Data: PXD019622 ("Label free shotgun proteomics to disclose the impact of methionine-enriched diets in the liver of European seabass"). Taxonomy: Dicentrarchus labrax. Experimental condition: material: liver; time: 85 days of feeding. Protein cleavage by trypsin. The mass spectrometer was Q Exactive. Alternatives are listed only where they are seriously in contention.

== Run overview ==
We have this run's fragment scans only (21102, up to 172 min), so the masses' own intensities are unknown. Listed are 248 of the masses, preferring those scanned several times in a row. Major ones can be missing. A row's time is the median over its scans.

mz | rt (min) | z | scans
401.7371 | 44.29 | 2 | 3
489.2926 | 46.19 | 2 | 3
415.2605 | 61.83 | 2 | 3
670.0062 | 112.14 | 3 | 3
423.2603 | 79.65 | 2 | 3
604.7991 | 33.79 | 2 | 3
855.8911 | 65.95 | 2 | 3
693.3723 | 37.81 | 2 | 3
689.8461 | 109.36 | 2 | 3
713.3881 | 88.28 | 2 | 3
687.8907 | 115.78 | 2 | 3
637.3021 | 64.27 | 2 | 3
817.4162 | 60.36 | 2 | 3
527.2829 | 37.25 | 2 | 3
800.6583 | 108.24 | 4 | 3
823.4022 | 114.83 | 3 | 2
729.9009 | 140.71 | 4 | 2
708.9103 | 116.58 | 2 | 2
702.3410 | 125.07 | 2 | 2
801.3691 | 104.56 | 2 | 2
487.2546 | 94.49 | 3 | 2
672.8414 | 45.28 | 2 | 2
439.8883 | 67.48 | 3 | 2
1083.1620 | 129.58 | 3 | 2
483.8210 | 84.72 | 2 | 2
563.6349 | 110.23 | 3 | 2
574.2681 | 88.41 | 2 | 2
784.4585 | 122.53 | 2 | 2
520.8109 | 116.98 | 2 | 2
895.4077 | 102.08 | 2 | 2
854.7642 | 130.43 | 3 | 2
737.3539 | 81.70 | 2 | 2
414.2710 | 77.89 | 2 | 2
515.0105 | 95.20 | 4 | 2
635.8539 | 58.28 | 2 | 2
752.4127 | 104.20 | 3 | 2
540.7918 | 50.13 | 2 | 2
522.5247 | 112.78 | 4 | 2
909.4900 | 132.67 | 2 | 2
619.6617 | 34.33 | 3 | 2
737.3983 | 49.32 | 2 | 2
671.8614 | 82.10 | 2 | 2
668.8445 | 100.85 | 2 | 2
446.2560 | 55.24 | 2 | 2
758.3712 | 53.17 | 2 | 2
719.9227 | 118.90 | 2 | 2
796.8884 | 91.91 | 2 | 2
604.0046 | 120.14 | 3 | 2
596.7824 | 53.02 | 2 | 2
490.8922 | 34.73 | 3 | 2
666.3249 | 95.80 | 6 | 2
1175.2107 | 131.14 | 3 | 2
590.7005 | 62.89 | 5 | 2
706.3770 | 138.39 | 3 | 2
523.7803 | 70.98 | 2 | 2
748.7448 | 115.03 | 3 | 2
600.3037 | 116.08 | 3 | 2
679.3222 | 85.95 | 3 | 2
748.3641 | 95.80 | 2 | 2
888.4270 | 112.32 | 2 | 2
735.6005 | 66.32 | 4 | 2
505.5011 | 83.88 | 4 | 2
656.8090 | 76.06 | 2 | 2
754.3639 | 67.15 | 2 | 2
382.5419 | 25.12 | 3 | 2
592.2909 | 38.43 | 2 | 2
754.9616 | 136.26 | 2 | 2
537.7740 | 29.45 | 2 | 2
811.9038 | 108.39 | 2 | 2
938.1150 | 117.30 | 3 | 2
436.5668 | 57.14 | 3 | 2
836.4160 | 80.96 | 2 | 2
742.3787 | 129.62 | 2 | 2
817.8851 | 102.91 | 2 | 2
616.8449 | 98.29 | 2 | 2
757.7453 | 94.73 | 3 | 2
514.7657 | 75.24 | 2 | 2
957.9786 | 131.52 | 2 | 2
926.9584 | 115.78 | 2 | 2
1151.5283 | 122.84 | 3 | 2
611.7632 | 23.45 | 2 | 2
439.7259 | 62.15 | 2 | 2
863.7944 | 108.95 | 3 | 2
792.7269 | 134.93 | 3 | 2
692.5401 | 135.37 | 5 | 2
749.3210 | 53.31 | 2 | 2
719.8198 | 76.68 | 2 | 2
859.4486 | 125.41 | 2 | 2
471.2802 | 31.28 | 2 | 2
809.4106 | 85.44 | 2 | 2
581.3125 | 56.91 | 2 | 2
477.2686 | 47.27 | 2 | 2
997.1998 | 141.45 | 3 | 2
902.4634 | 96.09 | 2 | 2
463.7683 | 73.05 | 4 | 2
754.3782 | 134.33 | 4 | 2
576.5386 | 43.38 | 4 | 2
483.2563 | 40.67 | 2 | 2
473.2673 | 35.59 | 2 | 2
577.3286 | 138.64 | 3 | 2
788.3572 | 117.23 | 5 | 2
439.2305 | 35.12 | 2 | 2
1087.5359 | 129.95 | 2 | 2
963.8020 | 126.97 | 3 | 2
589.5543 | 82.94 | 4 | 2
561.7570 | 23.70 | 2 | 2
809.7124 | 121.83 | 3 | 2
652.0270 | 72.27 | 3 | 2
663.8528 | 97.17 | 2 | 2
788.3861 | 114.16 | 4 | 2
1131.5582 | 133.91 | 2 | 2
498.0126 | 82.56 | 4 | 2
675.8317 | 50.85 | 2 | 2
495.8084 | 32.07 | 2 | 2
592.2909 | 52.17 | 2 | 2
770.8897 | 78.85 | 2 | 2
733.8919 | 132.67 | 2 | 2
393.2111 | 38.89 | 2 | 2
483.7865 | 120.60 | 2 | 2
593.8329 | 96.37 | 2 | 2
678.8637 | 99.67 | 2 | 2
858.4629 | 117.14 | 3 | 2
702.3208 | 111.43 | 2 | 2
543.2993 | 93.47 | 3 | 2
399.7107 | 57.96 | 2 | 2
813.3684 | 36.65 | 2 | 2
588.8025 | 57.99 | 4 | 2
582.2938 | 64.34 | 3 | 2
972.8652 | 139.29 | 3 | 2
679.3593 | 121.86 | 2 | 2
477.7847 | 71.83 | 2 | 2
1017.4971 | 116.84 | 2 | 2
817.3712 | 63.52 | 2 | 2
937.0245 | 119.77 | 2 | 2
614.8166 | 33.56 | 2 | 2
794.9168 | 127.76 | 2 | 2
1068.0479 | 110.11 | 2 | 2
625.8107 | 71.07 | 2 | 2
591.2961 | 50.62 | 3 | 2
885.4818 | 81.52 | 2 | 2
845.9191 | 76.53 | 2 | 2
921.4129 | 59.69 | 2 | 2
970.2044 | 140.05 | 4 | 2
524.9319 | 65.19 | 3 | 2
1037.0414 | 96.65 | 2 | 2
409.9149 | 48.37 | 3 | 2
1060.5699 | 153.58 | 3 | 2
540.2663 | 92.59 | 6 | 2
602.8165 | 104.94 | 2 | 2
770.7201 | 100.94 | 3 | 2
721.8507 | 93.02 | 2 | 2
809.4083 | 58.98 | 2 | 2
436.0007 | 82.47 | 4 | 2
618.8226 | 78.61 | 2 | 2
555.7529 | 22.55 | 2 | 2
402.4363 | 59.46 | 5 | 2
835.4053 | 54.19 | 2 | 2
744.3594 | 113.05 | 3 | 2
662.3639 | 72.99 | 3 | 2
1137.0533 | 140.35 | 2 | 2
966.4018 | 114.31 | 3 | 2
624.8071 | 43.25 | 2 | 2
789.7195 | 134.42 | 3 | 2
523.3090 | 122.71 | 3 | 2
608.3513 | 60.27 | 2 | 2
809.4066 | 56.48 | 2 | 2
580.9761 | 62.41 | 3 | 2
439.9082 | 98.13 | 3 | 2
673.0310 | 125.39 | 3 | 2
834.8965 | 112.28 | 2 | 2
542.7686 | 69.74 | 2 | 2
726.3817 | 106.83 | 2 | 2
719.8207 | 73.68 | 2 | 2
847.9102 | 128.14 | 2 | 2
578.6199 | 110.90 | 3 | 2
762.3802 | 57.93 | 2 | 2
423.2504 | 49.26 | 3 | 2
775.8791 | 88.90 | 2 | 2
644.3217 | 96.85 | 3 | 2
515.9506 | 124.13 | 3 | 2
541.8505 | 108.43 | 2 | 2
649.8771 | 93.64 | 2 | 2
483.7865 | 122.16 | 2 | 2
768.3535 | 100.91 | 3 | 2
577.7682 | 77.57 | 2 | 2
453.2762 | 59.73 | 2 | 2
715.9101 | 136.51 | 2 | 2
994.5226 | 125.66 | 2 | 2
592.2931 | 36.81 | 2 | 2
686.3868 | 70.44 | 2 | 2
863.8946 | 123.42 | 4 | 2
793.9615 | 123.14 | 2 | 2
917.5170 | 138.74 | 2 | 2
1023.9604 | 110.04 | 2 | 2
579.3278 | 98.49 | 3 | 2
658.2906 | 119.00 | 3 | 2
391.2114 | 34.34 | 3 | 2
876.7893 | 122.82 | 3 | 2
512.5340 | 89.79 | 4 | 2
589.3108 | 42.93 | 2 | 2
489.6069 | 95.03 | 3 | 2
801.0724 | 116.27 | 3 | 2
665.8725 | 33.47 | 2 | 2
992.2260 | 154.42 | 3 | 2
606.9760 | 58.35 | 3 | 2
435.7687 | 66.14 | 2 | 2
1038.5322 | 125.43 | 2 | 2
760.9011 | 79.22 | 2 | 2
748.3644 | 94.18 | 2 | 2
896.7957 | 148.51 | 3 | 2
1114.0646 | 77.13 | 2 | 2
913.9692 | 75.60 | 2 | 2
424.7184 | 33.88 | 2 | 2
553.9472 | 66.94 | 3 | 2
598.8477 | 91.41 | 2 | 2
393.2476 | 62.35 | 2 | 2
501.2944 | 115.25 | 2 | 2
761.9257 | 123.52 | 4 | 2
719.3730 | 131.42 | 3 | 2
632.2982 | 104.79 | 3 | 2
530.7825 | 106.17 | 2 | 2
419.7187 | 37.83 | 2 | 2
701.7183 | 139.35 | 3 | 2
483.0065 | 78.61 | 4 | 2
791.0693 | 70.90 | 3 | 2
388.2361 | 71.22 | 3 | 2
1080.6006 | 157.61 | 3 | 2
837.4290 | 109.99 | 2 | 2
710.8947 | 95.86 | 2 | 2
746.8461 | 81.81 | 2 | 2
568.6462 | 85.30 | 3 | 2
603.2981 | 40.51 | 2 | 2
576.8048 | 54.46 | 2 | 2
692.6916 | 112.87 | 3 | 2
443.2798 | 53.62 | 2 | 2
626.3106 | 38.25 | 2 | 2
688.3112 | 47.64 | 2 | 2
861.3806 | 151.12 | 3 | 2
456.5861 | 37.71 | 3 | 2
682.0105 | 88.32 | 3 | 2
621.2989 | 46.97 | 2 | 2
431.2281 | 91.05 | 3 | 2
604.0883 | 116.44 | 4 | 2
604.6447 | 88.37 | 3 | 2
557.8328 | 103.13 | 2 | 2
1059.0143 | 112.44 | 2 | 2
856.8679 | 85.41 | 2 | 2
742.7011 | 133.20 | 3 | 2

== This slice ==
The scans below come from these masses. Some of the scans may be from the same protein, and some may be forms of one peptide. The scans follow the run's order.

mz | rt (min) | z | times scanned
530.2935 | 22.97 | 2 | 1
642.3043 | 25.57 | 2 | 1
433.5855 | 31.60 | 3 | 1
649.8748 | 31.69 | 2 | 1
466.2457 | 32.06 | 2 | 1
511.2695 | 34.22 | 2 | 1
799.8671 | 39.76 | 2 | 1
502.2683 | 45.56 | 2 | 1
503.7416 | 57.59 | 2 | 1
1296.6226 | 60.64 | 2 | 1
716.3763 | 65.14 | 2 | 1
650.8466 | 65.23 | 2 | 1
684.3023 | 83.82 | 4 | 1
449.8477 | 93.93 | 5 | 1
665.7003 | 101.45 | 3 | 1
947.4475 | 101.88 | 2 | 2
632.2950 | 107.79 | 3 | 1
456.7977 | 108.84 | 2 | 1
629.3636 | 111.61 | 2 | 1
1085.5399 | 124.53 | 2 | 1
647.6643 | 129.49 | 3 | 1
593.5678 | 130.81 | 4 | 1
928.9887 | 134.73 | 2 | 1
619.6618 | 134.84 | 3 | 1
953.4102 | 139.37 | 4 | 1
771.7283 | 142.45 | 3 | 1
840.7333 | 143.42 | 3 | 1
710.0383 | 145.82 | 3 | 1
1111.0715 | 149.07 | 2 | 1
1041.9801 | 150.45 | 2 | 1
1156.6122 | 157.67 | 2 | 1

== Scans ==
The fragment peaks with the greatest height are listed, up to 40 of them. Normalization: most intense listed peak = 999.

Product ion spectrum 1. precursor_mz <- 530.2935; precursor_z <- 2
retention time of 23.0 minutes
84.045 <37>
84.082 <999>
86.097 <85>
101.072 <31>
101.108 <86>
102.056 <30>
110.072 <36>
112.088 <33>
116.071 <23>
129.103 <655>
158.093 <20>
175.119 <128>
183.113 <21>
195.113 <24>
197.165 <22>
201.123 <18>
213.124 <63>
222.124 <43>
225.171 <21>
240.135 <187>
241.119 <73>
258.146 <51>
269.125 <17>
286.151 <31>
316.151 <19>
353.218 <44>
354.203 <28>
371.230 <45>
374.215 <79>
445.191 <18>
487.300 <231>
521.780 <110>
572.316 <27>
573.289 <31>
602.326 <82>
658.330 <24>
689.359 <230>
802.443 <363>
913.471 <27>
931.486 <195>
Candidates, best first:
- KELSDIAQR (firm, 99%)
Source protein: Fructose-bisphosphate aldolase (aldob, A0A8C4EGH7)
Ion assignments: 175.12 is y1, 374.22 is y3, 487.30 is y4, 602.33 is y5, 689.36 is y6, 802.44 is y7, 931.49 is y8, 258.15 is b2, 371.23 is b3, 573.29 is b5, 158.09 is y1-NH3, 286.15 is y2-NH3, 913.47 is y8-H2O, 240.14 is b2-H2O, 241.12 is b2-NH3, 353.22 is b3-H2O, 354.20 is b3-NH3, 101.11 is a1, 521.78 is parent-NH3++, 183.11 is internal LS-H2O, 201.12 is internal LS, 316.15 is internal LSD, 445.19 is internal ELSD, 84.05 is immonium E-H2O, 84.08 is immonium K-NH3, 86.10 is immonium L/I, 101.07 is immonium Q, 102.06 is immonium E, 112.09 is immonium R-NH3

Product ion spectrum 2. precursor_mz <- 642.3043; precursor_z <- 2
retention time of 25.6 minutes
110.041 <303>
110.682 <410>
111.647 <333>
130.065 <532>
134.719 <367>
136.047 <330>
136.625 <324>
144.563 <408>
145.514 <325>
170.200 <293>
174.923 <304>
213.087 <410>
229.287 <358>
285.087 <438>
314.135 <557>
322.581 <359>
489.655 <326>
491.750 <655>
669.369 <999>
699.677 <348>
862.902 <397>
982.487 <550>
Candidates, best first:
- WDPDTPGDKPR (tentative, 60%)
Source protein: Succinate dehydrogenase [ubiquinone] iron-sulfur subunit, mitochondrial (sdhb, A0A8C4EEV7), if the peptide is right
Ion assignments: 669.37 is y6, 982.49 is y9, 491.75 is y9++, 314.14 is internal PDT

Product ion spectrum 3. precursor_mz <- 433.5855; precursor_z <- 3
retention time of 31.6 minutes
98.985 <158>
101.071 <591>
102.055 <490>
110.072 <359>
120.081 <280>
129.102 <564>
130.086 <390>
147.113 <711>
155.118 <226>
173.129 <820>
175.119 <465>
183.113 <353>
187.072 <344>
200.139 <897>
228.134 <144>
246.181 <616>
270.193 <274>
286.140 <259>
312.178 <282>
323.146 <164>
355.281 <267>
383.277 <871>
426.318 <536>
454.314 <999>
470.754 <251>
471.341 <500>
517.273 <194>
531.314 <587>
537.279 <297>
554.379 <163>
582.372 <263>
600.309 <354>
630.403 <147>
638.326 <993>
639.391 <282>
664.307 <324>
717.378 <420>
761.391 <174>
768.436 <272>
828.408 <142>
Candidates, best first:
- RLLAQGEVGEVK (firm, 99%)
Source protein: Trans-1,2-dihydrobenzene-1,2-diol dehydrogenase (dhdh.2, A0A8P4K8B3)
Ion assignments: 147.11 is y1, 246.18 is y2, 531.31 is y5, 717.38 is y7, 270.19 is b2, 383.28 is b3, 454.31 is b4, 582.37 is b5, 639.39 is b6, 768.44 is b7, 129.10 is y1-H2O, 130.09 is y1-NH3, 828.41 is y8-NH3, 355.28 is a3, 426.32 is a4, 554.38 is a5, 286.14 is internal GEV, 101.07 is immonium Q, 102.06 is immonium E

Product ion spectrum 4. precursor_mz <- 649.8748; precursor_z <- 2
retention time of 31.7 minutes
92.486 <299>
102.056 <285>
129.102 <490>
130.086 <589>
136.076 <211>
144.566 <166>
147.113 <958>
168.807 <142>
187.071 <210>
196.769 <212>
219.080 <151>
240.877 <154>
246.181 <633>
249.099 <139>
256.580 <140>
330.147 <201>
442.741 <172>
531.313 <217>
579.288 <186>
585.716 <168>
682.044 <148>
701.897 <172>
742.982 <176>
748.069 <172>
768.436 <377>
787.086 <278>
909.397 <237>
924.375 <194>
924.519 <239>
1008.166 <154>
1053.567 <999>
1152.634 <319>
Same neutral mass as scan 3, at another charge and at about the same time. Shared peaks include scan 3's b7, y1, y2 and y5.
Candidates, best first:
- RLLAQGEVGEVK (good, 90%)
Source protein: Trans-1,2-dihydrobenzene-1,2-diol dehydrogenase (dhdh.2, A0A8P4K8B3)
Ion assignments: 147.11 is y1, 246.18 is y2, 531.31 is y5, 768.44 is b7, 924.52 is b9, 1053.57 is b10, 1152.63 is b11, 129.10 is y1-H2O, 130.09 is y1-NH3, 187.07 is internal GE, 102.06 is immonium E

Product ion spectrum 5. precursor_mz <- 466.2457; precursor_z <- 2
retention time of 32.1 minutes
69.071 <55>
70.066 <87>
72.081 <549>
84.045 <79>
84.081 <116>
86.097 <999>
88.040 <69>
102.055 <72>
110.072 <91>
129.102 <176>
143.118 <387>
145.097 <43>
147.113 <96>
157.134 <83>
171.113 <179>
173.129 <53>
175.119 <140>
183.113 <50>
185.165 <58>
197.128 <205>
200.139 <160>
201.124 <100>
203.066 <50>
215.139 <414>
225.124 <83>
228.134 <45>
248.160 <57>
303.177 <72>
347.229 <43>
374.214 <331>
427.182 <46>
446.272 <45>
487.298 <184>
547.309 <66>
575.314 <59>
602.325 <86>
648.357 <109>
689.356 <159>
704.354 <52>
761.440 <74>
Compared with scan 1, this peptide measures about 128.10 Da lighter. Recurring here: that scan's y1, y3, y4, y5 and y6.
Candidates, best first:
- ELSDIAQR (firm, 99%)
Source protein: Fructose-bisphosphate aldolase (aldob, A0A8C4EGH7)
Ion assignments: 175.12 is y1, 303.18 is y2, 374.21 is y3, 487.30 is y4, 602.33 is y5, 689.36 is y6, 225.12 is b2-H2O, 427.18 is b4-H2O, 102.06 is a1, 215.14 is a2, 173.13 is internal LS-CO, 183.11 is internal LS-H2O, 201.12 is internal LS, 203.07 is internal SD, 84.05 is immonium E-H2O, 86.10 is immonium L/I, 88.04 is immonium D

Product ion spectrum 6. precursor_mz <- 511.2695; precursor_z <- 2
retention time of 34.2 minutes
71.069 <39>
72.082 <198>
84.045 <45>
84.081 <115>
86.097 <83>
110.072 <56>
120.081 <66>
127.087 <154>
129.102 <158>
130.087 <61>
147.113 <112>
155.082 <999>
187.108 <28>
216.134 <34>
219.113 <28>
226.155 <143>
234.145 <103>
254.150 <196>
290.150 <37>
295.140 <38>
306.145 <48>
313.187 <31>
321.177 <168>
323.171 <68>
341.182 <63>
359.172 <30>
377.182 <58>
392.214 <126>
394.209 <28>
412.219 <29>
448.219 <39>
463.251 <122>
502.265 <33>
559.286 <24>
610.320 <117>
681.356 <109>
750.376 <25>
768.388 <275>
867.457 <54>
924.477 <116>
Candidates, best first:
- PGVSAFAASSK (firm, 99%)
Source protein: Catalase (cat, A0A8C4IF59)
Ion assignments: 147.11 is y1, 234.15 is y2, 321.18 is y3, 392.21 is y4, 463.25 is y5, 610.32 is y6, 681.36 is y7, 768.39 is y8, 867.46 is y9, 924.48 is y10, 155.08 is b2, 254.15 is b3, 341.18 is b4, 412.22 is b5, 559.29 is b6, 129.10 is y1-H2O, 130.09 is y1-NH3, 216.13 is y2-H2O, 750.38 is y8-H2O, 323.17 is b4-H2O, 394.21 is b5-H2O, 127.09 is a2, 226.16 is a3, 313.19 is a4, 502.27 is parent-H2O++, 187.11 is internal VS, 219.11 is internal AF, 290.15 is internal AFA, 306.15 is internal SAF, 377.18 is internal SAFA, 72.08 is immonium V, 84.08 is immonium K-NH3, 120.08 is immonium F

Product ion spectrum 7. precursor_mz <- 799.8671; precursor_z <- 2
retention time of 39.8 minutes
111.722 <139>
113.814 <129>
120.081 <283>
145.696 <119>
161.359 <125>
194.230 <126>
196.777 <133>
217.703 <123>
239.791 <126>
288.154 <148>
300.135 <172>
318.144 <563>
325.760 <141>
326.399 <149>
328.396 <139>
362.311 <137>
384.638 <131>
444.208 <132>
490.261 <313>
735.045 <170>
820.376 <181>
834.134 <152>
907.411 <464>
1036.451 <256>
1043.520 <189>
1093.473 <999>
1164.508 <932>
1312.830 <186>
Candidates, best first:
- FSTVAGESGSADTVRD (good, 90%)
Source protein: Catalase (cat, A0A8C4IF59)
Ion assignments: 490.26 is y4, 820.38 is y8, 907.41 is y9, 1036.45 is y10, 1093.47 is y11, 1164.51 is y12, 318.14 is b3-H2O, 288.15 is internal STV, 120.08 is immonium F

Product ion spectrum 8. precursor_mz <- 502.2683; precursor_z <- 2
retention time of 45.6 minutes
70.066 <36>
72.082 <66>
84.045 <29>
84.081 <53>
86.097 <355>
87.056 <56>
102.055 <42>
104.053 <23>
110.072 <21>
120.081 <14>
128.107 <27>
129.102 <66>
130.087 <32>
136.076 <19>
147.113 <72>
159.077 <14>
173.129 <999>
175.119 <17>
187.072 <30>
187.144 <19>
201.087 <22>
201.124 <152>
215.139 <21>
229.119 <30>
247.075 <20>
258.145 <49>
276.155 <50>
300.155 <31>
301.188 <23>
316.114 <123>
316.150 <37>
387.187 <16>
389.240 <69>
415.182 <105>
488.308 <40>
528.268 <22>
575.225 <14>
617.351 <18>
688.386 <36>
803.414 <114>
Candidates, best first:
- SLDAEVIEK (firm, 99%)
Source protein: Sulfotransferase (LOC127373582, A0A8C4HRN8)
Ion assignments: 147.11 is y1, 276.16 is y2, 389.24 is y3, 488.31 is y4, 617.35 is y5, 688.39 is y6, 803.41 is y7, 201.12 is b2, 316.15 is b3, 387.19 is b4, 129.10 is y1-H2O, 130.09 is y1-NH3, 258.15 is y2-H2O, 173.13 is a2, 159.08 is internal DA-CO, 187.07 is internal DA, 201.09 is internal AE, 229.12 is internal LD, 300.16 is internal LDA, 316.11 is internal DAE, 415.18 is internal DAEV, 72.08 is immonium V, 84.05 is immonium E-H2O, 84.08 is immonium K-NH3, 86.10 is immonium L/I, 102.06 is immonium E

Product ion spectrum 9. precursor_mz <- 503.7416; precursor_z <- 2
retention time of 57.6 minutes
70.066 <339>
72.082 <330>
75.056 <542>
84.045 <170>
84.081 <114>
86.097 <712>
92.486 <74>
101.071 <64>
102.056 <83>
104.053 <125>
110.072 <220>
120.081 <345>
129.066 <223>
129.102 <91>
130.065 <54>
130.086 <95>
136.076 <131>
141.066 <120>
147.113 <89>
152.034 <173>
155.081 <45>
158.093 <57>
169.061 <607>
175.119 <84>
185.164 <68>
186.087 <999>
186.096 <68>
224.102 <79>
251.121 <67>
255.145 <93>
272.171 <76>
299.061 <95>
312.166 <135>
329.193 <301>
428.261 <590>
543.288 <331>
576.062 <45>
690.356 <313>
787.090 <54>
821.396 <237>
Candidates, best first:
- GQMFDVGPR (firm, 99%)
Source protein: Mitogen-activated protein kinase (mapk3, A0A8C4IMB3)
Ion assignments: 175.12 is y1, 272.17 is y2, 329.19 is y3, 428.26 is y4, 543.29 is y5, 690.36 is y6, 821.40 is y7, 186.09 is b2, 255.15 is y2-NH3, 312.17 is y3-NH3, 169.06 is b2-NH3, 158.09 is a2, 155.08 is internal GP, 70.07 is immonium P, 72.08 is immonium V, 84.05 is immonium Q-NH3, 101.07 is immonium Q, 104.05 is immonium M, 120.08 is immonium F

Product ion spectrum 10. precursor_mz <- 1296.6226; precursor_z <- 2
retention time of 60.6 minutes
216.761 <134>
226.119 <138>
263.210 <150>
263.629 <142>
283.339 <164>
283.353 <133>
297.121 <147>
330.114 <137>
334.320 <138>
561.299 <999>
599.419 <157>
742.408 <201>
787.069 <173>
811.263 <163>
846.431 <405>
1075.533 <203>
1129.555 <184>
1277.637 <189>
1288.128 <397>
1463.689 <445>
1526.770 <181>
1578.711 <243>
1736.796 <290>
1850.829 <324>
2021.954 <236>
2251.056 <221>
Candidates, best first:
- VDKGTAGLNGTDGETTTQGLDGLSER (good, 90%)
Source protein: Fructose-bisphosphate aldolase (aldob, A0A8C4EGH7)
Ion assignments: 561.30 is y5, 846.43 is y8, 1075.53 is y10, 1277.64 is y12, 1463.69 is y14, 1578.71 is y15, 1736.80 is y17, 1850.83 is y18, 742.41 is b8, 1129.56 is b12, 1288.13 is parent-NH3++

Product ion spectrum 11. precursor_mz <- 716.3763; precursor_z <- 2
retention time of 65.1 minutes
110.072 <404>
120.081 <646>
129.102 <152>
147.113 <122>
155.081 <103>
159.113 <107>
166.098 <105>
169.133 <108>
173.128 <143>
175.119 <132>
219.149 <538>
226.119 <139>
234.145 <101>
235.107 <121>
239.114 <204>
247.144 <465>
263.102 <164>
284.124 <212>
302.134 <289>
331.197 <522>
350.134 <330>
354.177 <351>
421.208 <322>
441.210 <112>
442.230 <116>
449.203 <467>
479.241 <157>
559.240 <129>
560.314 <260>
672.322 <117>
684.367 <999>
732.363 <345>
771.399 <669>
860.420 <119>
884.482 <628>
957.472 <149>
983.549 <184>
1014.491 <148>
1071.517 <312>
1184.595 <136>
Candidates, best first:
- VSDFVLSPGAQPSK (firm, 99%)
Source protein: Eukaryotic translation initiation factor 2A (eif2a, A0A8C4GH77)
Ion assignments: 147.11 is y1, 234.15 is y2, 331.20 is y3, 684.37 is y7, 771.40 is y8, 884.48 is y9, 983.55 is y10, 302.13 is b3, 449.20 is b4, 129.10 is y1-H2O, 442.23 is y4-NH3, 284.12 is b3-H2O, 159.11 is a2, 421.21 is a4, 155.08 is internal PG, 219.15 is internal FV-CO, 226.12 is internal QP, 235.11 is internal DF-CO, 247.14 is internal FV, 263.10 is internal DF, 350.13 is internal SDF, 354.18 is internal PGAQ, 120.08 is immonium F

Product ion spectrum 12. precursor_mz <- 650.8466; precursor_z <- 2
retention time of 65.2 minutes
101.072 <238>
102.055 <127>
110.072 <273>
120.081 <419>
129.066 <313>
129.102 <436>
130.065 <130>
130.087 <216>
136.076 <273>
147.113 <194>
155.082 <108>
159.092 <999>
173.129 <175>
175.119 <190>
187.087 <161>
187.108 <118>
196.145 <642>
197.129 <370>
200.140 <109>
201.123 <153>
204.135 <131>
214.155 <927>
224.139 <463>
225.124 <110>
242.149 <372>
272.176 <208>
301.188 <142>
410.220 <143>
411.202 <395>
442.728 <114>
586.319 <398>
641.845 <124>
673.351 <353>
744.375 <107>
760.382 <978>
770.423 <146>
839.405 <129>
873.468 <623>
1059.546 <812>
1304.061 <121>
Candidates, best first:
- QIWLSSPTSGPK (firm, 98%)
Source protein: Frataxin, mitochondrial (fxn, A0A8P4KC97)
Ion assignments: 147.11 is y1, 301.19 is y3, 586.32 is y6, 673.35 is y7, 760.38 is y8, 873.47 is y9, 1059.55 is y10, 242.15 is b2, 129.10 is y1-H2O, 130.09 is y1-NH3, 224.14 is b2-H2O, 225.12 is b2-NH3, 410.22 is b3-H2O, 411.20 is b3-NH3, 101.07 is a1, 214.16 is a2, 641.85 is parent-H2O++, 155.08 is internal GP, 173.13 is internal LS-CO, 201.12 is internal LS, 159.09 is immonium W

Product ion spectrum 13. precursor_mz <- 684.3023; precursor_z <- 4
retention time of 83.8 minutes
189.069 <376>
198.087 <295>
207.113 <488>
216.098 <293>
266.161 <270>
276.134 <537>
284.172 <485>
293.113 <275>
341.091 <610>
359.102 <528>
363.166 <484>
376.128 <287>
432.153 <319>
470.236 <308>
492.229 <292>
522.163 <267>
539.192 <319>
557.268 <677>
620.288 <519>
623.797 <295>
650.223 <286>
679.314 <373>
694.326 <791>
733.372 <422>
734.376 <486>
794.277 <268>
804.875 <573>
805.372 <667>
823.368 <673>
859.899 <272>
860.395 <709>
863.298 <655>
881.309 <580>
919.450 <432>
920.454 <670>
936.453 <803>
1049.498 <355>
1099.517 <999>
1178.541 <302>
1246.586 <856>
Candidates, best first:
- QSC[Carbamidomethyl]YEGSSVQSFQFYLEHSGEHK (firm, 99%)
Source protein: Histamine N-methyltransferase (LOC127366064, A0A8C4NUR8)
Ion assignments: 284.17 is y2, 207.11 is y3++, 470.24 is y4, 557.27 is y5, 694.33 is y6, 823.37 is y7, 936.45 is y8, 1099.52 is y9, 1246.59 is y10, 623.80 is y10++, 804.88 is y13++, 216.10 is b2, 376.13 is b3, 539.19 is b4, 266.16 is y2-H2O, 679.31 is y11-NH3++, 859.90 is y14-H2O++, 860.40 is y14-NH3++, 198.09 is b2-H2O, 359.10 is b3-NH3, 522.16 is b4-NH3, 650.22 is b5-H2O, 794.28 is b7-H2O, 881.31 is b8-H2O, 276.13 is internal FQ, 293.11 is internal YE, 363.17 is internal QSF, 805.37 is y13++ 13C

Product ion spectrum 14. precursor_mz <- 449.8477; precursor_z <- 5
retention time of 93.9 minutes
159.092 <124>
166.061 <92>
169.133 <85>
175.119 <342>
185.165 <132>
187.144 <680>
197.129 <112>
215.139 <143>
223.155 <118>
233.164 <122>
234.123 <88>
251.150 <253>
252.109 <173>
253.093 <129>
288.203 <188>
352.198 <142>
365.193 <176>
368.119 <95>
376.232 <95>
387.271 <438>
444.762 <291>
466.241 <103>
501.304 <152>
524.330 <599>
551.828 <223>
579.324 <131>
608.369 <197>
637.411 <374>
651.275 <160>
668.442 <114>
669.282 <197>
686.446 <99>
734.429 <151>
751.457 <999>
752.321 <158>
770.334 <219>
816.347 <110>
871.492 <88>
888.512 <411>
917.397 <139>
Candidates, best first:
- LTSLHDDTFLTLHNLHVLR (firm, 99%)
Source protein: Insulin-like growth factor binding protein, acid labile subunit (A0A8C4ISS9)
Ion assignments: 175.12 is y1, 288.20 is y2, 387.27 is y3, 524.33 is y4, 637.41 is y5, 751.46 is y6, 376.23 is y6++, 888.51 is y7, 444.76 is y7++, 501.30 is y8++, 551.83 is y9++, 608.37 is y10++, 215.14 is b2, 734.43 is y6-NH3, 871.49 is y7-NH3, 197.13 is b2-H2O, 187.14 is a2, 223.16 is internal LH-CO, 251.15 is internal LH, 252.11 is internal HN, 253.09 is internal HD, 352.20 is internal TLH, 365.19 is internal LHN, 368.12 is internal HDD, 466.24 is internal TLHN

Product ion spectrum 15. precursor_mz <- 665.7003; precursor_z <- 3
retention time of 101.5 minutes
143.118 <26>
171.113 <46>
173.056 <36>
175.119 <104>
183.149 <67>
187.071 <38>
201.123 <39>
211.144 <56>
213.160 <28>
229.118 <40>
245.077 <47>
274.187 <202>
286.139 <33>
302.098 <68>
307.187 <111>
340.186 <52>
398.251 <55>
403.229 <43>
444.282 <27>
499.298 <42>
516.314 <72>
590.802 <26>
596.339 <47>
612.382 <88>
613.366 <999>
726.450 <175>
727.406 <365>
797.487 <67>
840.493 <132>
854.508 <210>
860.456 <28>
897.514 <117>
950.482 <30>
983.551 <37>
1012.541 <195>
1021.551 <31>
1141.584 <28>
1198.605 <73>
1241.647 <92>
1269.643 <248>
Candidates, best first:
- RLQTLDLGDEGAIPLEVR (fair, 75%)
Ion assignments: 175.12 is y1, 274.19 is y2, 403.23 is y3, 516.31 is y4, 613.37 is y5, 307.19 is y5++, 726.45 is y6, 797.49 is y7, 854.51 is y8, 983.55 is y9, 398.25 is b3, 499.30 is b4, 612.38 is b5, 727.41 is b6, 840.49 is b7, 897.51 is b8, 1012.54 is b9, 1141.58 is b10, 1198.61 is b11, 1269.64 is b12, 596.34 is y5-NH3, 590.80 is b11-H2O++, 1241.65 is a12, 143.12 is internal LG-CO, 171.11 is internal LG, 173.06 is internal GD, 183.15 is internal IP-CO, 187.07 is internal EG, 201.12 is internal LD-CO, 211.14 is internal IP, 229.12 is internal LD, 245.08 is internal DE, 286.14 is internal DLG, 302.10 is internal GDE, 340.19 is internal PLE

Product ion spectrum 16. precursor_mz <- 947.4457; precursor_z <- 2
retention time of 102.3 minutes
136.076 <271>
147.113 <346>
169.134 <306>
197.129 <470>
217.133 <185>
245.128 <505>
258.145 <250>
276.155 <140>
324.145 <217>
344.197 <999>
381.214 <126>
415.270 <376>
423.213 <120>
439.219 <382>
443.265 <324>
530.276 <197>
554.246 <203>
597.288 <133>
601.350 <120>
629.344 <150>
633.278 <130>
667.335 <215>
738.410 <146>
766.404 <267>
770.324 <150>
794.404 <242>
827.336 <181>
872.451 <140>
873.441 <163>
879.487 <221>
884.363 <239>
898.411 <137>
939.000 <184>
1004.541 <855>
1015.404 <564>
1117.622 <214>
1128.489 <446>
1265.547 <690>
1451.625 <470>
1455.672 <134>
Candidates, best first:
- VPFVWHIMNSEDYEK (firm, 99%)
Source protein: Histamine N-methyltransferase (LOC127366064, A0A8C4NUR8)
Ion assignments: 147.11 is y1, 276.16 is y2, 439.22 is y3, 554.25 is y4, 770.32 is y6, 884.36 is y7, 1015.40 is y8, 1128.49 is y9, 1265.55 is y10, 633.28 is y10++, 1451.63 is y11, 197.13 is b2, 344.20 is b3, 443.27 is b4, 629.34 is b5, 766.40 is b6, 879.49 is b7, 1455.67 is b12, 258.15 is y2-H2O, 169.13 is a2, 415.27 is a4, 601.35 is a5, 738.41 is a6, 217.13 is internal PF-CO, 245.13 is internal PF, 324.15 is internal WH, 423.21 is internal VWH, 530.28 is internal PFVW, 667.34 is internal PFVWH, 136.08 is immonium Y
Likely co-fragmented peptide: QLDKEYLPIGGLGEFSK/2 at m/z 947.50, with 381.21 is y3, 794.40 is y8, 1004.54 is y10, 1117.62 is y11

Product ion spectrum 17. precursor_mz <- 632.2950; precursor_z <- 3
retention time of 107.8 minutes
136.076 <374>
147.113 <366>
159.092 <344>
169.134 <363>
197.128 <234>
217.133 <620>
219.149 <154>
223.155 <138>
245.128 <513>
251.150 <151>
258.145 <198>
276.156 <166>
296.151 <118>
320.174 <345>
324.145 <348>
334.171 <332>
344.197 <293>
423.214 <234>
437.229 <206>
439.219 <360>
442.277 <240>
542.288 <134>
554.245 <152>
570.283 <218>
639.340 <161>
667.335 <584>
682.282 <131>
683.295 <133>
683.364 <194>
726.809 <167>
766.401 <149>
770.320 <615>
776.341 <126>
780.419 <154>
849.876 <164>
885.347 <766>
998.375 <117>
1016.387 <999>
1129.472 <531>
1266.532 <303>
Compared with scan 16, the neutral mass is about 0.99 Da heavier. The peaks in common include that scan's b2, b3, b6, y1, y2, y3, y4 and y6. Shifted by that mass: scan 16's y7 to 885.35, y8 to 1016.39, y9 to 1129.47, y10 to 1266.53.
Candidates, best first:
- VPFVWHIMN[Deamidated]SEDYEK (firm, 99%)
Source protein: Histamine N-methyltransferase (LOC127366064, A0A8C4NUR8)
Ion assignments: 147.11 is y1, 276.16 is y2, 439.22 is y3, 554.25 is y4, 683.30 is y5, 770.32 is y6, 885.35 is y7, 1016.39 is y8, 1129.47 is y9, 1266.53 is y10, 726.81 is y11++, 776.34 is y12++, 849.88 is y13++, 197.13 is b2, 344.20 is b3, 766.40 is b6, 258.15 is y2-H2O, 998.38 is y8-H2O, 169.13 is a2, 217.13 is internal PF-CO, 223.16 is internal HI-CO, 245.13 is internal PF, 251.15 is internal HI, 296.15 is internal WH-CO, 324.15 is internal WH, 423.21 is internal VWH, 437.23 is internal WHI, 570.28 is internal FVWH, 667.34 is internal PFVWH, 780.42 is internal PFVWHI, 136.08 is immonium Y, 159.09 is immonium W

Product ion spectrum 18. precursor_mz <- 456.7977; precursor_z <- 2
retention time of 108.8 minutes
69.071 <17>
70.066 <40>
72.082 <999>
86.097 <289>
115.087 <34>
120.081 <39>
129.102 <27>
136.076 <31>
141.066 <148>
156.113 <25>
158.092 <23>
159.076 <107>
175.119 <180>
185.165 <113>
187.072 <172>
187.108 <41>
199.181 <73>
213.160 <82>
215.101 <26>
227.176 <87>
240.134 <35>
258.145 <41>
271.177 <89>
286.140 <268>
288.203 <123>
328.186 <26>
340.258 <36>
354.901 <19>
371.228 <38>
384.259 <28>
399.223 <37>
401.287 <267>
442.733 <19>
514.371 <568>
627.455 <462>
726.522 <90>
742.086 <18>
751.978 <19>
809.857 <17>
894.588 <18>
Candidates, best first:
- ADVLLLLR (firm, 99%)
Source protein: Prune exopolyphosphatase 1 (LOC127358125, A0A8C4GU49)
Ion assignments: 175.12 is y1, 288.20 is y2, 401.29 is y3, 514.37 is y4, 627.46 is y5, 726.52 is y6, 187.07 is b2, 286.14 is b3, 399.22 is b4, 158.09 is y1-NH3, 271.18 is y2-NH3, 384.26 is y3-NH3, 159.08 is a2, 258.15 is a3, 371.23 is a4, 185.17 is internal VL-CO, 187.11 is internal DV-CO, 199.18 is internal LL-CO, 213.16 is internal VL, 215.10 is internal DV, 227.18 is internal LL, 328.19 is internal DVL, 340.26 is internal LLL, 72.08 is immonium V, 86.10 is immonium L/I

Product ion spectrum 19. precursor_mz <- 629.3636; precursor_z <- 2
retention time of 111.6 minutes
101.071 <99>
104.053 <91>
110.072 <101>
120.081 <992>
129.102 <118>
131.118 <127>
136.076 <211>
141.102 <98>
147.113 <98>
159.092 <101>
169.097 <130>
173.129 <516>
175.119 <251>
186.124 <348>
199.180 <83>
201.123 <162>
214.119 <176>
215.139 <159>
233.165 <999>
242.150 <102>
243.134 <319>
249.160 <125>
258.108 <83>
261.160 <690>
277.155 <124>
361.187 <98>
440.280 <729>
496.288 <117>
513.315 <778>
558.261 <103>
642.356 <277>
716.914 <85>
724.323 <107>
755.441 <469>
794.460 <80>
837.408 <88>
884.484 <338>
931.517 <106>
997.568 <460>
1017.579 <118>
Candidates, best first:
- LFLELEPQIR (firm, 99%)
Source protein: COP9 signalosome complex subunit 1 (gps1, A0A8C4EWA7)
Ion assignments: 175.12 is y1, 513.32 is y4, 642.36 is y5, 755.44 is y6, 884.48 is y7, 997.57 is y8, 261.16 is b2, 496.29 is y4-NH3, 233.17 is a2, 215.14 is internal LE-CO, 242.15 is internal QI, 243.13 is internal LE, 101.07 is immonium Q, 120.08 is immonium F

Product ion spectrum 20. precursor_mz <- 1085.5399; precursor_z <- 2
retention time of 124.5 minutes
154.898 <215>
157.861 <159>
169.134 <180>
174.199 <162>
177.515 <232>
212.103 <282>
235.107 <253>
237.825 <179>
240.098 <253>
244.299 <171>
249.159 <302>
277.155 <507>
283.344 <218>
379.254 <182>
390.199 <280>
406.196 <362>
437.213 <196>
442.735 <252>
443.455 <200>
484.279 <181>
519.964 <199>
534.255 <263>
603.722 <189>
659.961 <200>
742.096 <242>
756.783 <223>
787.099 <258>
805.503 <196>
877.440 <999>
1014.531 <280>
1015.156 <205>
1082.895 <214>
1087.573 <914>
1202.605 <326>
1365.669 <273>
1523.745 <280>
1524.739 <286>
Candidates, best first:
- YLEQLGTYDPLPNIYNEK (firm, 99%)
Source protein: Small ribosomal subunit protein bS16m (mrps16, A0A8P4K128)
Ion assignments: 390.20 is y3, 877.44 is y7, 1087.57 is y9, 1202.61 is y10, 1365.67 is y11, 1523.75 is y13, 277.16 is b2, 406.20 is b3, 534.26 is b4, 249.16 is a2, 212.10 is internal PN, 484.28 is internal LEQL, 1524.74 is y13 13C

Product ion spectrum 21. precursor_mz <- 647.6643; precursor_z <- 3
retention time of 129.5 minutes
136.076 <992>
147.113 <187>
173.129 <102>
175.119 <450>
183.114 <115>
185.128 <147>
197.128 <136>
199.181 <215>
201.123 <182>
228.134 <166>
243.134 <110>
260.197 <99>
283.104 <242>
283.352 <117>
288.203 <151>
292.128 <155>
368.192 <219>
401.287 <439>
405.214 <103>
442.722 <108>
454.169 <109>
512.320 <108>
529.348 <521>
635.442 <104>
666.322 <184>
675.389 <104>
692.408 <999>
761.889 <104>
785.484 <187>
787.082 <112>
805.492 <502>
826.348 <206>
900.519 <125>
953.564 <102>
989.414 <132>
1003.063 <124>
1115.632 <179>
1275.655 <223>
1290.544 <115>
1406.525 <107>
Candidates, best first:
- LSNDHVC[Carbamidomethyl]YFLYQILR (firm, 99%)
Source protein: Mitogen-activated protein kinase (mapk3, A0A8C4IMB3)
Ion assignments: 175.12 is y1, 288.20 is y2, 401.29 is y3, 529.35 is y4, 692.41 is y5, 805.49 is y6, 1115.63 is y8, 1275.66 is y9, 201.12 is b2, 666.32 is b6, 826.35 is b7, 989.41 is b8, 512.32 is y4-NH3, 675.39 is y5-NH3, 183.11 is b2-H2O, 173.13 is a2, 292.13 is internal YQ, 405.21 is internal LYQ, 454.17 is internal SNDH, 136.08 is immonium Y

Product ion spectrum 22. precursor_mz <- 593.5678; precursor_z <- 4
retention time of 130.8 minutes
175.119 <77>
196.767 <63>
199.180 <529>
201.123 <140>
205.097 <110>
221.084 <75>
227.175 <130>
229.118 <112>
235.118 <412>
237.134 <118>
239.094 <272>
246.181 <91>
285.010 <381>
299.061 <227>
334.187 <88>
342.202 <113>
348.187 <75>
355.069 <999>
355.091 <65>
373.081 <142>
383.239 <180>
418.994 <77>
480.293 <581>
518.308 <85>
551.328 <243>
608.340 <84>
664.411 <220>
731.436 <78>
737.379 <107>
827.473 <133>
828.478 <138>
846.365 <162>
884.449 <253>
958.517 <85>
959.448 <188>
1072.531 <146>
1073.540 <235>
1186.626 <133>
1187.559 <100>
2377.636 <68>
Candidates, best first:
- LLDEMKDNLLLDMYLAPHVK (firm, 99%)
Source protein: COP9 signalosome complex subunit 1 (gps1, A0A8C4EWA7)
Ion assignments: 246.18 is y2, 383.24 is y3, 480.29 is y4, 551.33 is y5, 664.41 is y6, 827.47 is y7, 958.52 is y8, 1073.54 is y9, 1186.63 is y10, 227.18 is b2, 342.20 is b3, 959.45 is b8, 1072.53 is b9, 199.18 is a2, 201.12 is internal LD-CO, 229.12 is internal LD, 235.12 is internal PH, 237.13 is internal HV, 334.19 is internal PHV, 828.48 is y7 13C
Likely co-fragmented peptide: FGVFEFLSNK/2 at m/z 594.31, with 205.10 is b2, 348.19 is y3, 608.34 is y5, 737.38 is y6, 884.45 is y7

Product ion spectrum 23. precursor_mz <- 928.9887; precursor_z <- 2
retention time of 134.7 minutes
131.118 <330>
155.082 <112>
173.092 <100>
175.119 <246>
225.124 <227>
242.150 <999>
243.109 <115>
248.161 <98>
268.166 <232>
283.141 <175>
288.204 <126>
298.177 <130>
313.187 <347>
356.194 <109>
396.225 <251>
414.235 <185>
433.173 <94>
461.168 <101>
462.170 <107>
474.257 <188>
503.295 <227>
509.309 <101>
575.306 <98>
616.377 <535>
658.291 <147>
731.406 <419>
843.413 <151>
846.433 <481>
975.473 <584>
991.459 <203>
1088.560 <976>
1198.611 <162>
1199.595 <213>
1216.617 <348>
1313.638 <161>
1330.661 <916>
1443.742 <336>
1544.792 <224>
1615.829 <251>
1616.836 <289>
Candidates, best first:
- LQATLNQLEDDLSQLR (firm, 99%)
Source protein: Si:ch211-243g18.2 (si:ch211-243g18.2, A0A8C4I6J9)
Ion assignments: 175.12 is y1, 288.20 is y2, 503.30 is y4, 616.38 is y5, 731.41 is y6, 846.43 is y7, 975.47 is y8, 1088.56 is y9, 1216.62 is y10, 1330.66 is y11, 1443.74 is y12, 1544.79 is y13, 1615.83 is y14, 242.15 is b2, 313.19 is b3, 414.24 is b4, 1198.61 is y10-H2O, 1199.60 is y10-NH3, 1313.64 is y11-NH3, 225.12 is b2-NH3, 396.23 is b4-H2O, 509.31 is b5-H2O, 155.08 is internal AT-H2O, 173.09 is internal AT, 243.11 is internal NQ, 356.19 is internal LNQ, 1616.84 is y14 13C

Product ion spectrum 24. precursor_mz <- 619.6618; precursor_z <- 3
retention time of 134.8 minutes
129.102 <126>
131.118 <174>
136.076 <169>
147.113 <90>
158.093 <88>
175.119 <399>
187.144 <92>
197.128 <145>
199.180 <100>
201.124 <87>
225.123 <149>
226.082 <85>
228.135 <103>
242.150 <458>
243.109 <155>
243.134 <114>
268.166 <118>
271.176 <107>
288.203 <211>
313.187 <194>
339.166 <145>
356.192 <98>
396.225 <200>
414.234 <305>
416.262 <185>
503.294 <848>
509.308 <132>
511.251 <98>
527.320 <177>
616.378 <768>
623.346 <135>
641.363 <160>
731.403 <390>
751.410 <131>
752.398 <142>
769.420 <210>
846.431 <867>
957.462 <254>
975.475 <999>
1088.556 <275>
Same neutral mass as scan 23, in a different charge state and at about the same time. Shared peaks include that scan's y1, y2, y4, y5, y6, y7, y8 and y9.
Candidates, best first:
- LQATLNQLEDDLSQLR (firm, 99%)
Source protein: Si:ch211-243g18.2 (si:ch211-243g18.2, A0A8C4I6J9)
Ion assignments: 175.12 is y1, 288.20 is y2, 416.26 is y3, 503.29 is y4, 616.38 is y5, 731.40 is y6, 846.43 is y7, 975.48 is y8, 1088.56 is y9, 242.15 is b2, 313.19 is b3, 414.23 is b4, 527.32 is b5, 641.36 is b6, 769.42 is b7, 158.09 is y1-NH3, 271.18 is y2-NH3, 957.46 is y8-H2O, 225.12 is b2-NH3, 396.23 is b4-H2O, 509.31 is b5-H2O, 623.35 is b6-H2O, 751.41 is b7-H2O, 752.40 is b7-NH3, 201.12 is internal LS, 228.14 is internal LN, 243.11 is internal NQ, 243.13 is internal LE, 356.19 is internal LNQ

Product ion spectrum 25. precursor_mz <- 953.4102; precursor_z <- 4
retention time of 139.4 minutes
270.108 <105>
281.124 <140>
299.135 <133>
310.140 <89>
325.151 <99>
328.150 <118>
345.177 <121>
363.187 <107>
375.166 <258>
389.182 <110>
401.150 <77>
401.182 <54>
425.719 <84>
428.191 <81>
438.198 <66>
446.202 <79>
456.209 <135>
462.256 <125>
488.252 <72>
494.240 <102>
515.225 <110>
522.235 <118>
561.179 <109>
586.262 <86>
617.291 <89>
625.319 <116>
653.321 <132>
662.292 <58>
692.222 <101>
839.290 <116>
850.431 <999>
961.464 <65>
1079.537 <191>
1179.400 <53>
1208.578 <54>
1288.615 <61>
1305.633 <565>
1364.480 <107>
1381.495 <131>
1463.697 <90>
Candidates, best first:
- DGPMC[Carbamidomethyl]MFDNQGGAPNYFPNSFSAPETQPQYVESK (good, 90%)
Source protein: Catalase (cat, A0A8C4IF59)
Ion assignments: 363.19 is y3, 462.26 is y4, 625.32 is y5, 850.43 is y7, 425.72 is y7++, 1079.54 is y9, 1208.58 is y10, 1305.63 is y11, 653.32 is y11++, 1463.70 is y13, 270.11 is b3, 401.15 is b4, 561.18 is b5, 692.22 is b6, 839.29 is b7, 1381.50 is b13, 345.18 is y3-H2O, 961.46 is y8-NH3, 1288.62 is y11-NH3, 1179.40 is b10-NH3, 1364.48 is b13-NH3, 281.12 is internal PNS-H2O, 299.14 is internal PNS, 310.14 is internal PET-H2O, 328.15 is internal PET, 375.17 is internal PNY, 389.18 is internal PQY, 446.20 is internal APNY, 456.21 is internal PETQ, 488.25 is internal PQYV, 522.24 is internal PNYF, 617.29 is internal PQYVE

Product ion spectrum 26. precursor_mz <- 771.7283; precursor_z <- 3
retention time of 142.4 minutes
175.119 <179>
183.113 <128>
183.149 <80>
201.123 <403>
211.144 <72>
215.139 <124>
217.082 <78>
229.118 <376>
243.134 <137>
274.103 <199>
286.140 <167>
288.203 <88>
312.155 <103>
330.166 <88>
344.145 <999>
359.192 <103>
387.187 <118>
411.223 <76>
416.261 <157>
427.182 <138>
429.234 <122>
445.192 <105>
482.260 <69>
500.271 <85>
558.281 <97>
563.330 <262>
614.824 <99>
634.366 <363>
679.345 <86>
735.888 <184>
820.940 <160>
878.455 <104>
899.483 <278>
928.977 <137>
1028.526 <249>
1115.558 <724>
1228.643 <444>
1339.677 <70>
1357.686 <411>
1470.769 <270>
Candidates, best first:
- IDDLTNGLLELSEQHAFQLR picked at isotope +1 (good, 90%)
Source protein: LA-Hbalpha1 (A0A1L6UZZ9)
Ion assignments: 175.12 is y1, 288.20 is y2, 416.26 is y3, 563.33 is y4, 634.37 is y5, 899.48 is y7, 1028.53 is y8, 1115.56 is y9, 1228.64 is y10, 614.82 is y10++, 1357.69 is y11, 679.35 is y11++, 1470.77 is y12, 735.89 is y12++, 820.94 is y14++, 229.12 is b2, 344.15 is b3, 558.28 is b5, 1339.68 is y11-H2O, 201.12 is a2, 215.14 is internal LT, 217.08 is internal SE, 243.13 is internal LE, 312.16 is internal DLT-H2O, 330.17 is internal DLT, 445.19 is internal DDLT

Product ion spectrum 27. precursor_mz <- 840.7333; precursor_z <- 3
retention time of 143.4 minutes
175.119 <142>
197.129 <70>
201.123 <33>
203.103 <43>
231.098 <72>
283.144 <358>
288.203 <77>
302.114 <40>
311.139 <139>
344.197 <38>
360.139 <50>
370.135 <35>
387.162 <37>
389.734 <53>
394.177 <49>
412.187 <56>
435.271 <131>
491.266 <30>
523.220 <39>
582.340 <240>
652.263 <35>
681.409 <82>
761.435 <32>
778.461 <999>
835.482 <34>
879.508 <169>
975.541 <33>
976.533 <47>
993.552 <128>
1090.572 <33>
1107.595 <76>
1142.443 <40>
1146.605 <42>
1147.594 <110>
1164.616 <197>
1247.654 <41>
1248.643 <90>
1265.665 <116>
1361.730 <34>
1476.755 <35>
Candidates, best first:
- FYTEEGNWDLTGNNTPVFFIR (firm, 99%)
Source protein: Catalase (cat, A0A8C4IF59)
Ion assignments: 175.12 is y1, 288.20 is y2, 435.27 is y3, 582.34 is y4, 681.41 is y5, 778.46 is y6, 389.73 is y6++, 879.51 is y7, 993.55 is y8, 1107.60 is y9, 1164.62 is y10, 1265.67 is y11, 311.14 is b2, 412.19 is b3, 1142.44 is b9, 761.44 is y6-NH3, 975.54 is y8-H2O, 976.53 is y8-NH3, 1090.57 is y9-NH3, 1146.61 is y10-H2O, 1147.59 is y10-NH3, 1247.65 is y11-H2O, 1248.64 is y11-NH3, 1361.73 is y12-NH3, 1476.76 is y13-NH3, 394.18 is b3-H2O, 523.22 is b4-H2O, 652.26 is b5-H2O, 283.14 is a2, 197.13 is internal PV, 203.10 is internal TE-CO, 231.10 is internal TE, 302.11 is internal WD, 344.20 is internal PVF, 360.14 is internal TEE, 387.16 is internal TGNN, 491.27 is internal PVFF

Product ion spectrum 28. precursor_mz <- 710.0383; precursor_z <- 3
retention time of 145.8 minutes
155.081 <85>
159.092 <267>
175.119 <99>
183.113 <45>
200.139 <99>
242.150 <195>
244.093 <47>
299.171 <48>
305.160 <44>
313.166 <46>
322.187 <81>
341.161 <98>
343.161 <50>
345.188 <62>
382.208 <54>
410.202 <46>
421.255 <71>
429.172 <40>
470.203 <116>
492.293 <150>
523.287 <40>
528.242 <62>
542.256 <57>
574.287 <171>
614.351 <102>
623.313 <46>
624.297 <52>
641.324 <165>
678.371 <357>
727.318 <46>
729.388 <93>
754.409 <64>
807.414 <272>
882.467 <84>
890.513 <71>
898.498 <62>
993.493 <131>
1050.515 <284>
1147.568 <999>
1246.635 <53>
Candidates, best first:
- VDQQGILQVPGWEWAVFR (firm, 99%)
Source protein: Allantoate amidinohydrolase (allc, A0A8C4F4K5)
Ion assignments: 175.12 is y1, 322.19 is y2, 421.26 is y3, 492.29 is y4, 678.37 is y5, 807.41 is y6, 993.49 is y7, 1050.52 is y8, 1147.57 is y9, 574.29 is y9++, 1246.64 is y10, 343.16 is b3, 528.24 is b5, 641.32 is b6, 754.41 is b7, 882.47 is b8, 305.16 is y2-NH3, 623.31 is b6-H2O, 624.30 is b6-NH3, 155.08 is internal PG, 242.15 is internal LQ, 244.09 is internal DQ, 299.17 is internal QGI, 341.16 is internal PGW, 382.21 is internal QVPG, 429.17 is internal DQQG, 470.20 is internal PGWE, 727.32 is internal PGWEWA, 159.09 is immonium W

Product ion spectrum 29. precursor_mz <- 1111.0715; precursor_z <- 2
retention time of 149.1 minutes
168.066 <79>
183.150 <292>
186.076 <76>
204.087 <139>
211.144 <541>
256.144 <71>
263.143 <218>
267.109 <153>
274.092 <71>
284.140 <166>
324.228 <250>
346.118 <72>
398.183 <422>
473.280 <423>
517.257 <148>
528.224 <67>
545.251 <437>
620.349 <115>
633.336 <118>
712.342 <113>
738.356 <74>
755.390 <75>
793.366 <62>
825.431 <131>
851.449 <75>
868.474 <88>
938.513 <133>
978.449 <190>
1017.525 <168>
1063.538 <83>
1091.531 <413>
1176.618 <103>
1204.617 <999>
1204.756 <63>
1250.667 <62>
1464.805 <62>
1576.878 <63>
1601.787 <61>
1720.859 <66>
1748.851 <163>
Candidates, best first: unknown

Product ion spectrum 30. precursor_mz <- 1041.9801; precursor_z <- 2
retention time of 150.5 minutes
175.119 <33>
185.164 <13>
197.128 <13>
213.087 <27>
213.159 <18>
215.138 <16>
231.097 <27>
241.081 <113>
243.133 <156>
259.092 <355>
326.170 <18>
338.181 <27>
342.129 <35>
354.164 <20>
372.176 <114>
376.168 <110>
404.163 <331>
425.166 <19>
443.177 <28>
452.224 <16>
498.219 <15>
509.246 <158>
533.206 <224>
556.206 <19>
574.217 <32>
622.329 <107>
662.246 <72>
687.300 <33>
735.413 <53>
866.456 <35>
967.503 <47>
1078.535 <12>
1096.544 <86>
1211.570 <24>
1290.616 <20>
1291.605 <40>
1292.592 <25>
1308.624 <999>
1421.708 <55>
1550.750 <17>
Candidates, best first:
- C[Pyro-carbamidomethyl]FIEEIPDETMIIGNYR (fair, 70%)
Source protein: GOLD domain-containing protein (LOC127374617, A0A8P4KFT0), if the peptide is right
Ion assignments: 175.12 is y1, 338.18 is y2, 452.22 is y3, 509.25 is y4, 622.33 is y5, 735.41 is y6, 866.46 is y7, 967.50 is y8, 1096.54 is y9, 1211.57 is y10, 1308.62 is y11, 1421.71 is y12, 1550.75 is y13, 404.16 is b3, 533.21 is b4, 662.25 is b5, 1078.54 is y9-H2O, 1290.62 is y11-H2O, 1291.61 is y11-NH3, 376.17 is a3, 213.09 is internal PD, 215.14 is internal IE-CO, 231.10 is internal ET, 241.08 is internal EE-H2O, 243.13 is internal IE, 259.09 is internal EE, 326.17 is internal IPD, 342.13 is internal PDE, 354.16 is internal IEE-H2O, 372.18 is internal IEE, 443.18 is internal PDET, 574.22 is internal PDETM, 687.30 is internal PDETMI

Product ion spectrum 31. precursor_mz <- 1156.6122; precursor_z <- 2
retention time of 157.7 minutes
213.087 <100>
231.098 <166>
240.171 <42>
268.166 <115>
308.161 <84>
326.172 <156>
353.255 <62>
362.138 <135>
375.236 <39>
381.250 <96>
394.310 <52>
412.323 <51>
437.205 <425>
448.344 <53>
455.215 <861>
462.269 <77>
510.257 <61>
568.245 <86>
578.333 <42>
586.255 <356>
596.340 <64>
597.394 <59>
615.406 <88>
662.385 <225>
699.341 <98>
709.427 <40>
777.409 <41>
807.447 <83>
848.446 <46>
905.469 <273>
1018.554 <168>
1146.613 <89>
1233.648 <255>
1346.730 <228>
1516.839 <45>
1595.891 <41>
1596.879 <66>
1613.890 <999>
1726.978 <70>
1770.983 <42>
Candidates, best first:
- [Gln->pyro-Glu]-QLTEMLPGILSQLGADSLSSLR (firm, 99%)
Source protein: Transcription factor BTF3 (btf3l4, A0A8P4KBV4)
Ion assignments: 375.24 is y3, 462.27 is y4, 662.39 is y6, 777.41 is y7, 848.45 is y8, 905.47 is y9, 1018.55 is y10, 1146.61 is y11, 1233.65 is y12, 1346.73 is y13, 1516.84 is y15, 1613.89 is y16, 807.45 is y16++, 1726.98 is y17, 326.17 is b3, 455.22 is b4, 586.26 is b5, 699.34 is b6, 1595.89 is y16-H2O, 308.16 is b3-H2O, 437.21 is b4-H2O, 568.25 is b5-H2O, 213.09 is internal TE-H2O, 231.10 is internal TE, 268.17 is internal LPG, 362.14 is internal TEM, 381.25 is internal LPGI, 596.34 is internal PGILSQ

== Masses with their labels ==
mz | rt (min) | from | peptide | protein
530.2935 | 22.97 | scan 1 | KELSDIAQR | aldob
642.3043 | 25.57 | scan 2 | WDPDTPGDKPR (uncertain) | sdhb, if the peptide is right
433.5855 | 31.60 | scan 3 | RLLAQGEVGEVK | dhdh.2
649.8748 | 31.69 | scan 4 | RLLAQGEVGEVK | dhdh.2
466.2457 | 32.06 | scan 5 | ELSDIAQR | aldob
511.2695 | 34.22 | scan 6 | PGVSAFAASSK | cat
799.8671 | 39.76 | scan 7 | FSTVAGESGSADTVRD | cat
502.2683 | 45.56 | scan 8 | SLDAEVIEK | Sulfotransferase (A0A8C4HRN8)
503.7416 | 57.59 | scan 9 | GQMFDVGPR | mapk3
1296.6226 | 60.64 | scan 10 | VDKGTAGLNGTDGETTTQGLDGLSER | aldob
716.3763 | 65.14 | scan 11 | VSDFVLSPGAQPSK | eif2a
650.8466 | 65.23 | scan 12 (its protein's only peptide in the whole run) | QIWLSSPTSGPK | fxn (rests on one peptide)
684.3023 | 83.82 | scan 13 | QSC[Carbamidomethyl]YEGSSVQSFQFYLEHSGEHK | Histamine N-methyltransferase (A0A8C4NUR8)
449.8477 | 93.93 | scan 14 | LTSLHDDTFLTLHNLHVLR | Insulin-like growth factor binding protein, acid labile subunit (A0A8C4ISS9)
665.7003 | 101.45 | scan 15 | RLQTLDLGDEGAIPLEVR (uncertain) | -
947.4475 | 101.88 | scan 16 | VPFVWHIMNSEDYEK | Histamine N-methyltransferase (A0A8C4NUR8)
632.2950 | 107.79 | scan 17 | VPFVWHIMN[Deamidated]SEDYEK | Histamine N-methyltransferase (A0A8C4NUR8)
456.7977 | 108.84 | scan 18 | ADVLLLLR | Prune exopolyphosphatase 1 (A0A8C4GU49)
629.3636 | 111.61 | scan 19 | LFLELEPQIR | gps1
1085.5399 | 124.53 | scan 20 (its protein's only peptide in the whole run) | YLEQLGTYDPLPNIYNEK | mrps16 (rests on one peptide)
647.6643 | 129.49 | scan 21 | LSNDHVC[Carbamidomethyl]YFLYQILR | mapk3
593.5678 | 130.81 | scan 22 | LLDEMKDNLLLDMYLAPHVK | gps1
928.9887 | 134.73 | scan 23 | LQATLNQLEDDLSQLR | si:ch211-243g18.2
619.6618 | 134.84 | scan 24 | LQATLNQLEDDLSQLR | si:ch211-243g18.2
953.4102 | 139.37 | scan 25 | DGPMC[Carbamidomethyl]MFDNQGGAPNYFPNSFSAPETQPQYVESK | cat
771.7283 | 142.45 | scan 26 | IDDLTNGLLELSEQHAFQLR picked at isotope +1 | LA-Hbalpha1 (A0A1L6UZZ9)
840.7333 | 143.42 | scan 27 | FYTEEGNWDLTGNNTPVFFIR | cat
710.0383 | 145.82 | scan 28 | VDQQGILQVPGWEWAVFR | allc
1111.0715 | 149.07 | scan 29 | no label | -
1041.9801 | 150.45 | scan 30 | C[Pyro-carbamidomethyl]FIEEIPDETMIIGNYR (uncertain) | GOLD domain-containing protein (A0A8P4KFT0), if the peptide is right
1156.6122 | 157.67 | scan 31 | [Gln->pyro-Glu]-QLTEMLPGILSQLGADSLSSLR | btf3l4

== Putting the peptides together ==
- Scans 1, 5 and 10: 3 peptides of Fructose-bisphosphate aldolase (aldob, A0A8C4EGH7). These scans cover residues 62-70 and 157-182 of its 412 residues.
- Scans 6, 7, 25 and 27: 4 peptides of Catalase (cat, A0A8C4IF59). These scans cover residues 113-128, 136-156, 389-422 and 516-526 of its 527 residues.
- Scans 9 and 21: 2 peptides of Mitogen-activated protein kinase (mapk3, A0A8C4IMB3). These scans cover residues 53-61 and 158-172 of its 398 residues.
- Scans 13, 16 and 17: 2 peptides of Histamine N-methyltransferase (LOC127366064, A0A8C4NUR8). These scans cover residues 7-29 and 110-124 of its 290 residues.
- Scans 19 and 22: 2 peptides of COP9 signalosome complex subunit 1 (gps1, A0A8C4EWA7). These scans cover residues 336-345 and 362-381 of its 509 residues.